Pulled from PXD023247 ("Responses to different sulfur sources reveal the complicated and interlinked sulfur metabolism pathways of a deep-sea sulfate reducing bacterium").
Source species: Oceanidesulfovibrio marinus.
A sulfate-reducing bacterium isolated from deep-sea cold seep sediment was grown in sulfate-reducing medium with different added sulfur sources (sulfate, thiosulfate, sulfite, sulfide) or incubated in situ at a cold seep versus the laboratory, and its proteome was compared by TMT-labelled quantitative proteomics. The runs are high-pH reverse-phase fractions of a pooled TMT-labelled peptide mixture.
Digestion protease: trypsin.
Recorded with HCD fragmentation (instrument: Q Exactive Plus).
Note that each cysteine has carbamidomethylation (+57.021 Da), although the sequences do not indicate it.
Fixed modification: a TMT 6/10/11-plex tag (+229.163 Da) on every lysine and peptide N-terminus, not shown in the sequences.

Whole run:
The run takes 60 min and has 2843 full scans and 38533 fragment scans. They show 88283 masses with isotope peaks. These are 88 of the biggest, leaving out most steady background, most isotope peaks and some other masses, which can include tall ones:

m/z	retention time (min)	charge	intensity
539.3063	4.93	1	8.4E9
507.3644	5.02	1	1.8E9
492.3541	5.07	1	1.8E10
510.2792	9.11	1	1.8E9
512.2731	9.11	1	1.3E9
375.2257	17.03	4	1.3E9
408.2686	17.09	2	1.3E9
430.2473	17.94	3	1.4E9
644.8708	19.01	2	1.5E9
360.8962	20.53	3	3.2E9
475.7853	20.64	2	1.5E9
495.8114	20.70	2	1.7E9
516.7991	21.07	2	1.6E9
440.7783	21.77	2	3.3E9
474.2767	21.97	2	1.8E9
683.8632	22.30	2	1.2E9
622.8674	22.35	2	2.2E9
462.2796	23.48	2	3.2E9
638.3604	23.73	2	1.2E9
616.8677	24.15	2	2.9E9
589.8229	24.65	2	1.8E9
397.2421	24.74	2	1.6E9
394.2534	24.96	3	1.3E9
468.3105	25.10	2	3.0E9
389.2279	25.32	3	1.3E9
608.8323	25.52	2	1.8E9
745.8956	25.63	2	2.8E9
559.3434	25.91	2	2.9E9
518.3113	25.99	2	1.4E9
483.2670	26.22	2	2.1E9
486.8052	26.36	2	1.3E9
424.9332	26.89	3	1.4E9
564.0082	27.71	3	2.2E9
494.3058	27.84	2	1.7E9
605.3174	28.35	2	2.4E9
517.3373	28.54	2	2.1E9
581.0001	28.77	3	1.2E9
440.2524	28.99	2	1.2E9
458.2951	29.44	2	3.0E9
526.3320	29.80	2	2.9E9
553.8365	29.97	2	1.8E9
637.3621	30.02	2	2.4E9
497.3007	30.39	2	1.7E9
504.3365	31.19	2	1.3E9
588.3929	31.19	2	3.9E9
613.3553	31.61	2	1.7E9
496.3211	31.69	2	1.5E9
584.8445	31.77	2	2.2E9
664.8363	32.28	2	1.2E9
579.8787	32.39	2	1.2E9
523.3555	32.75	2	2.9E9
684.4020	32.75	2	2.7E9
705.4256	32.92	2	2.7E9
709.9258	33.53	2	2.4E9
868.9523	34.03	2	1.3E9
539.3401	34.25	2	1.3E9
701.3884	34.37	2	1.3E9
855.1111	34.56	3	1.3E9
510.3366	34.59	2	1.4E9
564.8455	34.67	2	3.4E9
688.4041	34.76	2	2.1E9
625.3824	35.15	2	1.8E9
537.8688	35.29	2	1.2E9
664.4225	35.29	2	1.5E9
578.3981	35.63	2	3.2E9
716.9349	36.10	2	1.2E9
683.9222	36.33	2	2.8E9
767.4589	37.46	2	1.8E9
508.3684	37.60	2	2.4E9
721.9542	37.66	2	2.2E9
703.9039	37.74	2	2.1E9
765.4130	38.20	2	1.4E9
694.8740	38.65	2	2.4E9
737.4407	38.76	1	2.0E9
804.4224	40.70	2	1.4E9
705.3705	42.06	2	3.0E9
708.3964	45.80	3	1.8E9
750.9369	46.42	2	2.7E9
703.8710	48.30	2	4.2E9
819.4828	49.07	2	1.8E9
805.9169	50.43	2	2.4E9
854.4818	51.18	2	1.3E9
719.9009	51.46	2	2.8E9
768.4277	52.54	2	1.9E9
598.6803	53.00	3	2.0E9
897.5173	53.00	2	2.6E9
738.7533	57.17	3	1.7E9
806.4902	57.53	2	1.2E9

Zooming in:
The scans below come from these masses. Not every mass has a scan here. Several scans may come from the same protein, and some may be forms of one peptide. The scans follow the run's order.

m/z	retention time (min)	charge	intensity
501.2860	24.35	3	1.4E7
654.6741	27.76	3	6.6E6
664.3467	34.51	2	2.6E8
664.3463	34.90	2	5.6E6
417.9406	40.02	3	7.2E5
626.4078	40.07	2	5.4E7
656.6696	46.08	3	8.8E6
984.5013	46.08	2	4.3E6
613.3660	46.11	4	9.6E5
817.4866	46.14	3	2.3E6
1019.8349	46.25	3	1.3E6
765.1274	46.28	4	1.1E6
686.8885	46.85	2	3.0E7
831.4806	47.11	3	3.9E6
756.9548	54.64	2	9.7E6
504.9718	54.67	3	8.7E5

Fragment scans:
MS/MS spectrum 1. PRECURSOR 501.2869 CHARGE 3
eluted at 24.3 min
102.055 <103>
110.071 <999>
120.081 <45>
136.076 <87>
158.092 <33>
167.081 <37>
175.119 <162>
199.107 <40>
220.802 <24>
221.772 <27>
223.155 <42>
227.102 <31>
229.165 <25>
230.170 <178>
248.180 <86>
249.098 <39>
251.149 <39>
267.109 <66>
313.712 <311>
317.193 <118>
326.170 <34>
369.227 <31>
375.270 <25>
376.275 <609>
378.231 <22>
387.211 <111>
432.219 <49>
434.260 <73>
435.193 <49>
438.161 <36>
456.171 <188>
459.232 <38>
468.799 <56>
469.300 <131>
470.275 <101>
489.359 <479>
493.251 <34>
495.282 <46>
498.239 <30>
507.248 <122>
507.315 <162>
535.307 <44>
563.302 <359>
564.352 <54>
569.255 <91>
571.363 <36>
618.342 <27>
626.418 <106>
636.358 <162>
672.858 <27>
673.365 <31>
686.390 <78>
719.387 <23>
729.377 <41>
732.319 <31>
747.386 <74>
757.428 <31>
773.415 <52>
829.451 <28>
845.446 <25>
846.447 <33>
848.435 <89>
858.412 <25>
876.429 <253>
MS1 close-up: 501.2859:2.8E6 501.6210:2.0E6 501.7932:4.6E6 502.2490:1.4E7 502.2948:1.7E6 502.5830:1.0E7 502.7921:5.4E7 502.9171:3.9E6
Identified fragments: [(376.275, "y1"), (489.359, "y2"), (626.418, "y3"), (313.712, "y3++"), (378.231, "y4++"), (470.275, "y6++"), (434.260, "b2"), (563.302, "b3"), (747.386, "b5"), (876.429, "b6"), (507.248, "b7++"), (369.227, "y4-H2O++"), (729.377, "b5-H2O"), (858.412, "b6-H2O"), (498.239, "b7-H2O++"), (535.307, "a3"), (719.387, "a5"), (848.435, "a6"), (495.282, "precursor-H2O+++"), (199.107, "EP-CO internal"), (223.155, "HL-CO internal"), (227.102, "EP internal"), (249.098, "EH-H2O internal"), (251.149, "HL internal"), (267.109, "EH internal"), (102.055, "imm E"), (110.071, "imm H"), (120.081, "imm F"), (230.170, "intact tag")]
Match: GFEPSEHLK
Chance of being right: 99%
Source protein: Ribosome hibernation promoting factor (raiA, A0A6P1ZEK0)

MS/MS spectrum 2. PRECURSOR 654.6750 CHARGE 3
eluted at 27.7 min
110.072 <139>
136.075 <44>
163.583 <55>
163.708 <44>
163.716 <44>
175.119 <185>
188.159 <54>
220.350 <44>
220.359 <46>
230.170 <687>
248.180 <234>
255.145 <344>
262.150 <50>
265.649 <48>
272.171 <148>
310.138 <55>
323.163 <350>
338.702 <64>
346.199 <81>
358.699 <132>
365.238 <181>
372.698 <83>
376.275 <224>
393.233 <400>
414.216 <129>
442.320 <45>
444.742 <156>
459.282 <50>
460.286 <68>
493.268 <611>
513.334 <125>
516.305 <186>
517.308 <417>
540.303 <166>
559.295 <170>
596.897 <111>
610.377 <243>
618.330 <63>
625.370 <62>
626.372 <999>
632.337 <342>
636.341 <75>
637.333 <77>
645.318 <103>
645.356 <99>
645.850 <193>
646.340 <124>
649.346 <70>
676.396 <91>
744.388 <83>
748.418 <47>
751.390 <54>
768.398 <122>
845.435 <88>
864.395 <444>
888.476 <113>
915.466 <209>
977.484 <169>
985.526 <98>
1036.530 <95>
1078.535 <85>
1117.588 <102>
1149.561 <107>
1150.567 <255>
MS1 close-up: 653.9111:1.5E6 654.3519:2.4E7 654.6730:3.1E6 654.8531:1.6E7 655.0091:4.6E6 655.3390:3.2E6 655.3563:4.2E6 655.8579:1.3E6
Identified fragments: [(376.275, "y1"), (513.334, "y2"), (676.396, "y3"), (338.702, "y3++"), (888.476, "y5"), (444.742, "y5++"), (985.526, "y6"), (493.268, "y6++"), (618.330, "b4"), (864.395, "b6"), (977.484, "b7"), (310.138, "PPD internal"), (110.072, "imm H"), (136.075, "imm Y"), (230.170, "intact tag")]
Match: ETTGMDIPPDYHK
Chance of being right: 90%
Source protein: Acetyl-coenzyme A carboxylase carboxyl transferase subunits beta/alpha (DQK91_13290, A0A6P1ZHS4)

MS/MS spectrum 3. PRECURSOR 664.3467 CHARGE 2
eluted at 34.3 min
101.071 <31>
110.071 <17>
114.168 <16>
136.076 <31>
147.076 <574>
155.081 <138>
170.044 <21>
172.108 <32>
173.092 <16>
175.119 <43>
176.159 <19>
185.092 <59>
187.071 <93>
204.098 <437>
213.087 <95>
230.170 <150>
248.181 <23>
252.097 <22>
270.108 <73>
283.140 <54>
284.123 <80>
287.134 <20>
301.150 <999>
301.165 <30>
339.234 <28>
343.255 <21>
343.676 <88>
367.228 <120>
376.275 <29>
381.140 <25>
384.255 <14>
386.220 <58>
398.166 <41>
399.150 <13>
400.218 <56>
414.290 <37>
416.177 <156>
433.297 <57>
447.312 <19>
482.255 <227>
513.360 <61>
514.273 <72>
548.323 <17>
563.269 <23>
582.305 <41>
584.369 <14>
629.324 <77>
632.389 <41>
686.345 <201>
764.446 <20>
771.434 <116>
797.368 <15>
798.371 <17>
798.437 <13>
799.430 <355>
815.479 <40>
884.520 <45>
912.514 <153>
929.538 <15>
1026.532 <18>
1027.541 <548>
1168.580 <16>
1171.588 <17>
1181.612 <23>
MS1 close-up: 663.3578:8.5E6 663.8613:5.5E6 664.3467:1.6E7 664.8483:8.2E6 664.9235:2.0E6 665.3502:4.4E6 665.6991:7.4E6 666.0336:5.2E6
Identified fragments: [(147.076, "y1"), (204.098, "y2"), (301.150, "y3"), (416.177, "y4"), (367.228, "b1"), (482.255, "b2"), (629.324, "b3"), (686.345, "b4"), (799.430, "b5"), (400.218, "b5++"), (912.514, "b6"), (1027.541, "b7"), (514.273, "b7++"), (1181.612, "b9"), (187.071, "y2-NH3"), (283.140, "y3-H2O"), (284.123, "y3-NH3"), (398.166, "y4-H2O"), (399.150, "y4-NH3"), (582.305, "b9-H2O++"), (339.234, "a1"), (771.434, "a5"), (884.520, "a6"), (155.081, "PG internal"), (185.092, "DP-CO internal"), (213.087, "DP internal"), (270.108, "DPG internal"), (101.071, "imm Q"), (110.071, "imm H"), (230.170, "intact tag")]
Match: HDFGLIDPGQ
Chance of being right: 99%
Source protein: Ribosome hibernation promoting factor (raiA, A0A6P1ZEK0)

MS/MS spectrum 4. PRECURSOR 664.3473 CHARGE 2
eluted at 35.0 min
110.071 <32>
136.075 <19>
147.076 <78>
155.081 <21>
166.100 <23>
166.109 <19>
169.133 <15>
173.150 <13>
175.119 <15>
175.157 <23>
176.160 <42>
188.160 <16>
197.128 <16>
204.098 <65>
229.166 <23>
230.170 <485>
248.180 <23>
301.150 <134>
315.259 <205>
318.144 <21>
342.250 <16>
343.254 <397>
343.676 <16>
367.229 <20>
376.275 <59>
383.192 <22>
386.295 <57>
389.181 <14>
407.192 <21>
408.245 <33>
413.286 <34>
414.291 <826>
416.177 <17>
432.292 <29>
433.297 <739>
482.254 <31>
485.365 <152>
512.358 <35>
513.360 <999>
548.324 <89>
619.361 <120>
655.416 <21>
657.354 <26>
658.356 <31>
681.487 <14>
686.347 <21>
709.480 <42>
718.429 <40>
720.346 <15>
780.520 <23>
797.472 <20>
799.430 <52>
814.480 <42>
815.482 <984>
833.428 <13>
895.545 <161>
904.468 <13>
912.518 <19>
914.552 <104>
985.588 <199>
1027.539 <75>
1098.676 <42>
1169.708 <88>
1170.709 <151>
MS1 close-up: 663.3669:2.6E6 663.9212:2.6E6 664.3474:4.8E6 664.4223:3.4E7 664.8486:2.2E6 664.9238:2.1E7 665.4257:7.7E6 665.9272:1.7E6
The same precursor as scan 3. Recurring here: that scan's b4, b5, b6, b7, y1, y2, y3 and y4.
Identified fragments: [(147.076, "y1"), (204.098, "y2"), (301.150, "y3"), (416.177, "y4"), (367.229, "b1"), (482.254, "b2"), (686.347, "b4"), (799.430, "b5"), (912.518, "b6"), (1027.539, "b7"), (110.071, "imm H"), (230.170, "intact tag")]
Match: HDFGLIDPGQ
Chance of being right: 90%
Source protein: Ribosome hibernation promoting factor (raiA, A0A6P1ZEK0)
Further peaks fit a co-eluting peptide: IAVPVADGK (2+, m/z 664.42): y1 376.275, b2 414.291, y2 433.297, b3 513.360, y3 548.324, y4 619.361, b5 709.480, y5 718.429, b6 780.520, y6 815.482, b7 895.545, y7 914.552, y8 985.588

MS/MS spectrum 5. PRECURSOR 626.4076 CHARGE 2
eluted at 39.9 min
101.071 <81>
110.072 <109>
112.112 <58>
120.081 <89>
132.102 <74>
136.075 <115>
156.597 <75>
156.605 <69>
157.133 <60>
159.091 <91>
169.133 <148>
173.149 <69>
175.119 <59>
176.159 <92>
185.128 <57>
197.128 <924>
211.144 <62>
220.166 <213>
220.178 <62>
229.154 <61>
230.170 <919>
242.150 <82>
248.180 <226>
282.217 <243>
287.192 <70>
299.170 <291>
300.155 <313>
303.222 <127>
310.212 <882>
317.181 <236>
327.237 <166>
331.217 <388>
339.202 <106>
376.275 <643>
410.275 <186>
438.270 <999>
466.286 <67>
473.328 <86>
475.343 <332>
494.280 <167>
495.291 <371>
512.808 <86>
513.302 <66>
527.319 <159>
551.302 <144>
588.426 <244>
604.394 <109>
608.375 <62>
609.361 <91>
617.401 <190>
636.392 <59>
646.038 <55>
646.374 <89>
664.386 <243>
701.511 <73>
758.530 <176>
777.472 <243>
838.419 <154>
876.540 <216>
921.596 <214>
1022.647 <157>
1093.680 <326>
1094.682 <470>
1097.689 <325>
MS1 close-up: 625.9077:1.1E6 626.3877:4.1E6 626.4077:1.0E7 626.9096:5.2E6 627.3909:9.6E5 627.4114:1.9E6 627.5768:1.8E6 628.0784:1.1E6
Identified fragments: [(376.275, "y1"), (475.343, "y2"), (588.426, "y3"), (701.511, "y4"), (758.530, "y5"), (921.596, "y6"), (331.217, "b1"), (494.280, "b2"), (551.302, "b3"), (664.386, "b4"), (777.472, "b5"), (876.540, "b6"), (646.374, "b4-H2O"), (303.222, "a1"), (466.286, "a2"), (636.392, "a4"), (617.401, "precursor-H2O++"), (136.075, "imm Y"), (230.170, "intact tag")]
Match: TYGLLVK
Chance of being right: 99%
Source protein: Uncharacterized protein (DQK91_03240, A0A6P1ZKS8)

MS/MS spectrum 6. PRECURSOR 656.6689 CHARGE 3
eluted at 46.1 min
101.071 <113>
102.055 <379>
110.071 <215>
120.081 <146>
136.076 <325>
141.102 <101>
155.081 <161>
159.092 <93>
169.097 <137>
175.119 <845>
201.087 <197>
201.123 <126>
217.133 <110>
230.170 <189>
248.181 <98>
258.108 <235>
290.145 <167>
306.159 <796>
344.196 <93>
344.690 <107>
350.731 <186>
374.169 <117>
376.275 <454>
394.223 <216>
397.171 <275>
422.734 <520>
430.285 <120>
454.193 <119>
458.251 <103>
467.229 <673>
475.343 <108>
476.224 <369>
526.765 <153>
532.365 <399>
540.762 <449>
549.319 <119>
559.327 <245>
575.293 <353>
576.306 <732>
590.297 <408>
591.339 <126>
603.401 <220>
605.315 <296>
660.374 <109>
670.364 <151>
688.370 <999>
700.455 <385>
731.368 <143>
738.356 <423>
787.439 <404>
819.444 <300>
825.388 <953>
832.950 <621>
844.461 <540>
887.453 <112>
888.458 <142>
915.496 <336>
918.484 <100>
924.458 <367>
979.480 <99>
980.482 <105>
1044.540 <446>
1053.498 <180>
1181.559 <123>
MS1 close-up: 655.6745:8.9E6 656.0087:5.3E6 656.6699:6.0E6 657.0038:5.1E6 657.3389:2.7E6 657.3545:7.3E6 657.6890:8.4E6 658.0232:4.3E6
Identified fragments: [(175.119, "y1"), (290.145, "y2"), (476.224, "y3"), (575.293, "y4"), (738.356, "y5"), (825.388, "y6"), (924.458, "y7"), (1053.498, "y8"), (1181.559, "y10"), (430.285, "b2"), (559.327, "b3"), (688.370, "b4"), (787.439, "b5"), (844.461, "b6"), (915.496, "b7"), (1044.540, "b8"), (670.364, "b4-H2O"), (660.374, "a4"), (201.087, "AE internal"), (258.108, "GAE internal"), (102.055, "imm E"), (136.076, "imm Y"), (159.092, "imm W"), (230.170, "intact tag")]
Match: TVEEVGAEVSYVWDR
Chance of being right: 99%
Source protein: Acetyl-coenzyme A carboxylase carboxyl transferase subunits beta/alpha (DQK91_13290, A0A6P1ZHS4)

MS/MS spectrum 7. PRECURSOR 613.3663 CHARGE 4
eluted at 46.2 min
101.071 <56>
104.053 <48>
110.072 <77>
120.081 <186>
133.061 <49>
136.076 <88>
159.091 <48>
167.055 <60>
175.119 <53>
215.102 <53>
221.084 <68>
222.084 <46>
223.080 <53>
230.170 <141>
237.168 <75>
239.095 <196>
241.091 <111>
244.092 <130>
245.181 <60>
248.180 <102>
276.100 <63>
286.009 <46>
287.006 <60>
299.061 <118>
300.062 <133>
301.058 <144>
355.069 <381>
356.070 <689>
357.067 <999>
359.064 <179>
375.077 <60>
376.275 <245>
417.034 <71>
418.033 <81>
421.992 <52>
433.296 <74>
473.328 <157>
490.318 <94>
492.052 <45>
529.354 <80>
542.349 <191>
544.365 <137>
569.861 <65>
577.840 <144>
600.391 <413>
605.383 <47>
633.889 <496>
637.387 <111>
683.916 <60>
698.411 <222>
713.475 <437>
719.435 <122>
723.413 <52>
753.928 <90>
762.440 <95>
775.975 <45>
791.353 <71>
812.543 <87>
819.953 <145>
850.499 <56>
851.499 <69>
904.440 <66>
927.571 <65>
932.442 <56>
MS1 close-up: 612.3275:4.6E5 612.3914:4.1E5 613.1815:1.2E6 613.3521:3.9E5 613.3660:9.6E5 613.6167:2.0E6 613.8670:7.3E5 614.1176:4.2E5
Identified fragments: [(376.275, "y1"), (473.328, "y2"), (237.168, "y2++"), (544.365, "y3"), (569.861, "y8++"), (605.383, "y9++"), (633.889, "y10++"), (698.411, "y11++"), (762.440, "y12++"), (819.953, "y13++"), (529.354, "b3"), (600.391, "b4"), (713.475, "b5"), (812.543, "b6"), (927.571, "b7"), (753.928, "y12-NH3++"), (101.071, "imm Q"), (230.170, "intact tag")]
Match: VSLALVDQEGAIRPIDAPK
Chance of being right: 99%
Source protein: Uncharacterized protein (DQK91_03240, A0A6P1ZKS8)

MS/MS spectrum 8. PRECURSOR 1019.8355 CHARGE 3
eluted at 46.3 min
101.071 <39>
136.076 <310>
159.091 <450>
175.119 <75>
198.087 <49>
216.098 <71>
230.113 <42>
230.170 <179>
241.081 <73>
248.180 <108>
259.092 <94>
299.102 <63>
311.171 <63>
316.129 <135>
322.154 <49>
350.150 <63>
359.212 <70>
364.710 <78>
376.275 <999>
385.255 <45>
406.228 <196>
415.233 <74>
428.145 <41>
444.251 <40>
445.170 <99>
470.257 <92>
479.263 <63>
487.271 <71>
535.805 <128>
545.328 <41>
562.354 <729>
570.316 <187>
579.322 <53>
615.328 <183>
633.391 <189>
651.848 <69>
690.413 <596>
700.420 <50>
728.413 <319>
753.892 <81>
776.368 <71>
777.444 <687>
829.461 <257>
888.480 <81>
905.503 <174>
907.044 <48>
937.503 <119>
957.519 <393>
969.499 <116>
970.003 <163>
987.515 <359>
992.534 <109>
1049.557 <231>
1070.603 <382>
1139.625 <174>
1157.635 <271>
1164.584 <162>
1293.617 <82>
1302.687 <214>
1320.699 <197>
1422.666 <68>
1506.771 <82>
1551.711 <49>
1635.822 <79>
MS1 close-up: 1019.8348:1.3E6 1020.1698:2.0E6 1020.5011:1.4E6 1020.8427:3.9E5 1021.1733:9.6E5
Identified fragments: [(376.275, "y1"), (562.354, "y2"), (633.391, "y3"), (690.413, "y4"), (777.444, "y5"), (905.503, "y6"), (992.534, "y7"), (1049.557, "y8"), (1164.584, "y9"), (1293.617, "y10"), (1422.666, "y11"), (1551.711, "y12"), (359.212, "b1"), (487.271, "b2"), (615.328, "b3"), (728.413, "b4"), (829.461, "b5"), (957.519, "b6"), (1070.603, "b7"), (1157.635, "b8"), (1320.699, "b9"), (1506.771, "b10"), (1635.822, "b11"), (545.328, "y2-NH3"), (888.480, "y6-NH3"), (444.251, "y6-H2O++"), (1139.625, "b8-H2O"), (1302.687, "b9-H2O"), (700.420, "a4"), (198.087, "SQ-H2O internal"), (216.098, "SQ internal"), (230.113, "TQ internal"), (241.081, "EE-H2O internal"), (259.092, "EE internal"), (316.129, "WE internal"), (322.154, "YW-CO internal"), (350.150, "YW internal"), (445.170, "WEE internal"), (101.071, "imm Q"), (136.076, "imm Y"), (159.091, "imm W"), (230.170, "intact tag")]
Match: EQQLTQLSYWEEEN(deam)GSQSGAWK
Chance of being right: 99%
Source protein: Acetyl-coenzyme A carboxylase carboxyl transferase subunits beta/alpha (DQK91_13290, A0A6P1ZHS4)

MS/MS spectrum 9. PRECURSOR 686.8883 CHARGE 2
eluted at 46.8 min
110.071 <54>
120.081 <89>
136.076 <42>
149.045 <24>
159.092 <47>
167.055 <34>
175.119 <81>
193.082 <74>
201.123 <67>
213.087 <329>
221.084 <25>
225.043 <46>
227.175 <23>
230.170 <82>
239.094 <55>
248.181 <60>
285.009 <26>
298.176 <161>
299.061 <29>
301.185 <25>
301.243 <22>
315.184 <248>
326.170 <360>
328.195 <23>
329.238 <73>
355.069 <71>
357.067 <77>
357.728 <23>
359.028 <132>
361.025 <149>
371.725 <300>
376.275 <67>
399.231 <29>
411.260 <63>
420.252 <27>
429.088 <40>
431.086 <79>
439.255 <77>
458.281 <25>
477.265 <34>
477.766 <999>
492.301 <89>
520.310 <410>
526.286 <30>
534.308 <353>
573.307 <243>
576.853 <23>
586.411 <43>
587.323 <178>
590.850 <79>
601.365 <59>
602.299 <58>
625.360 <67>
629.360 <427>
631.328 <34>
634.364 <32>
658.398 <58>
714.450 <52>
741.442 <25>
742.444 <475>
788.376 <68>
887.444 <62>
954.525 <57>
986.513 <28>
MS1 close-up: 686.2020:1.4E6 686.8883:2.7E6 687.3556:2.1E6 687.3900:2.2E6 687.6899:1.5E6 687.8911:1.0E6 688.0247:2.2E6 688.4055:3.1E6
Identified fragments: [(193.082, "y2"), (631.328, "y6"), (329.238, "b1"), (492.301, "b2"), (629.360, "b3"), (742.444, "b4"), (420.252, "b5++"), (954.525, "b6"), (477.766, "b6++"), (534.308, "b7++"), (590.850, "b8++"), (634.364, "b9++"), (625.360, "b9-H2O++"), (301.243, "a1"), (601.365, "a3"), (714.450, "a4"), (201.123, "LS internal"), (213.087, "PD internal"), (227.175, "IL internal"), (326.170, "LPD internal"), (439.255, "LPDI internal"), (526.286, "PDILS internal"), (110.071, "imm H"), (136.076, "imm Y"), (230.170, "intact tag")]
Match: VYHLPDILSS
Chance of being right: 99%
Source protein: Uncharacterized protein (DQK91_03240, A0A6P1ZKS8)

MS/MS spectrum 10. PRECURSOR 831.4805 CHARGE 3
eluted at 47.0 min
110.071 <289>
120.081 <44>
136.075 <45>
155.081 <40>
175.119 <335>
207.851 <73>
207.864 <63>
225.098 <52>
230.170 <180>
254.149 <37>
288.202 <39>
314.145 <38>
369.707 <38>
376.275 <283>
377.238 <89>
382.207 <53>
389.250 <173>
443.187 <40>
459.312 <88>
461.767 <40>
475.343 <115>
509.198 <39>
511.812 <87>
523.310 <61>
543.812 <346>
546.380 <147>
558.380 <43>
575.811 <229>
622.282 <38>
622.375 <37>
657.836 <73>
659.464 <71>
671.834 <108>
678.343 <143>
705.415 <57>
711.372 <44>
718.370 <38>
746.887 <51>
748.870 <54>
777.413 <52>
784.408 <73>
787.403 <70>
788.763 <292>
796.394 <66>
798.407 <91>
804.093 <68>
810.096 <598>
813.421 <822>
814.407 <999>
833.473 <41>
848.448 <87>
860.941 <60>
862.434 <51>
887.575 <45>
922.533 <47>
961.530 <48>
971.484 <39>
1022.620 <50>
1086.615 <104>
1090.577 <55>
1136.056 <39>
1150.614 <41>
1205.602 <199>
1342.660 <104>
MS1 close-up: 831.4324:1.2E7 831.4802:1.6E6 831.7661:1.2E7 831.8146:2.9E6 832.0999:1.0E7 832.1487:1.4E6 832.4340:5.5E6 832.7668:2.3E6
Identified fragments: -
Match: no confident match
Part of the spectrum fits: FWDVALEDHPGVQM(ox)VM(ox)K (3+, m/z 831.43): y1 376.275, y2 523.310, y3 622.375, b3 678.343, b4 777.413, b5 848.448, b6 961.530, b7 1090.577, y8 1150.614, b8 1205.602, b9 1342.660

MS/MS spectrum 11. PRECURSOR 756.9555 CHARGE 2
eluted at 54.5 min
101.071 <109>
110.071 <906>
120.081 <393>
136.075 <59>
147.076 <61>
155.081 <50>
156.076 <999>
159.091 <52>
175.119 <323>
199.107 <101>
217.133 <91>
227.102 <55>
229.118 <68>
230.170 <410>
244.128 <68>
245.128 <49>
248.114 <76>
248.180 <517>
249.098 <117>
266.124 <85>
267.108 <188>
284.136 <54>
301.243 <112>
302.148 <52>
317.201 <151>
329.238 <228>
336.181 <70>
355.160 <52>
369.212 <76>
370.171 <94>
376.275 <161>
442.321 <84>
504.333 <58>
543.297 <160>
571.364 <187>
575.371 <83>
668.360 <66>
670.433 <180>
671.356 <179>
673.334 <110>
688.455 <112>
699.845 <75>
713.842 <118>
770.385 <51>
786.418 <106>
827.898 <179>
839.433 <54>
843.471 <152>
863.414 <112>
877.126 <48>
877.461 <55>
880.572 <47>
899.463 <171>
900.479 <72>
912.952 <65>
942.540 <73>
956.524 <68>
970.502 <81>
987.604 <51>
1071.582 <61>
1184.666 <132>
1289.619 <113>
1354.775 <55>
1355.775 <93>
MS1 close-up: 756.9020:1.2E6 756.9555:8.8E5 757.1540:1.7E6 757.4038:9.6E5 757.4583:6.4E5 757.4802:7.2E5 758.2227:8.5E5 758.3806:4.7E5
Identified fragments: [(175.119, "y1"), (843.471, "y7"), (942.540, "y8"), (1071.582, "y9"), (1184.666, "y10"), (329.238, "b1"), (442.321, "b2"), (571.364, "b3"), (670.433, "b4"), (880.572, "b6"), (370.171, "y3-NH3"), (301.243, "a1"), (120.081, "imm F"), (230.170, "intact tag")]
Match: VIEVPIVFPDR
Chance of being right: 99%
Source protein: Glycosyltransferase family 2 protein (E8L03_11220, A0ABX6NIM3)

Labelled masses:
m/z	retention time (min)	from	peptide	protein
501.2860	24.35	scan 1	GFEPSEHLK	raiA
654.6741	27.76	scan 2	ETTGMDIPPDYHK	Acetyl-coenzyme A carboxylase carboxyl transferase subunits beta/alpha (A0A6P1ZHS4)
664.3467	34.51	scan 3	HDFGLIDPGQ	raiA
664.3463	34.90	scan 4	HDFGLIDPGQ	raiA
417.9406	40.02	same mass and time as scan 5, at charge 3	TYGLLVK	Uncharacterized protein (A0A6P1ZKS8)
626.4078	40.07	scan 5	TYGLLVK	Uncharacterized protein (A0A6P1ZKS8)
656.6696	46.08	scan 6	TVEEVGAEVSYVWDR	Acetyl-coenzyme A carboxylase carboxyl transferase subunits beta/alpha (A0A6P1ZHS4)
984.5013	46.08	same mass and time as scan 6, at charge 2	TVEEVGAEVSYVWDR	Acetyl-coenzyme A carboxylase carboxyl transferase subunits beta/alpha (A0A6P1ZHS4)
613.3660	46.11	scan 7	VSLALVDQEGAIRPIDAPK	Uncharacterized protein (A0A6P1ZKS8)
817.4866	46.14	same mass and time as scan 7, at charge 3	VSLALVDQEGAIRPIDAPK	Uncharacterized protein (A0A6P1ZKS8)
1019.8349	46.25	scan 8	EQQLTQLSYWEEEN(deam)GSQSGAWK	Acetyl-coenzyme A carboxylase carboxyl transferase subunits beta/alpha (A0A6P1ZHS4)
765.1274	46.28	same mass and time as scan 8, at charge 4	EQQLTQLSYWEEEN(deam)GSQSGAWK	Acetyl-coenzyme A carboxylase carboxyl transferase subunits beta/alpha (A0A6P1ZHS4)
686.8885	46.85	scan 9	VYHLPDILSS	Uncharacterized protein (A0A6P1ZKS8)
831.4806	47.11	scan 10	unassigned	-
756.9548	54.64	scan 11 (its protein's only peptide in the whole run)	VIEVPIVFPDR	Glycosyltransferase family 2 protein (A0ABX6NIM3) (rests on one peptide)
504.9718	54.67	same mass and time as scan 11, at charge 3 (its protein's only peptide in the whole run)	VIEVPIVFPDR	Glycosyltransferase family 2 protein (A0ABX6NIM3) (rests on one peptide)

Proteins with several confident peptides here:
- Scans 1, 3 and 4: 2 peptides of Ribosome hibernation promoting factor (raiA, A0A6P1ZEK0). These scans cover residues 9-17 and 172-181 of its 181 residues.
- Scans 2, 6 and 8: 3 peptides of Acetyl-coenzyme A carboxylase carboxyl transferase subunits beta/alpha (DQK91_13290, A0A6P1ZHS4). These scans cover residues 422-436, 459-480 and 705-717 of its 755 residues.
- Scans 5, 7 and 9: 3 peptides of Uncharacterized protein (DQK91_03240, A0A6P1ZKS8). These scans cover residues 196-214, 242-248 and 261-270 of its 270 residues.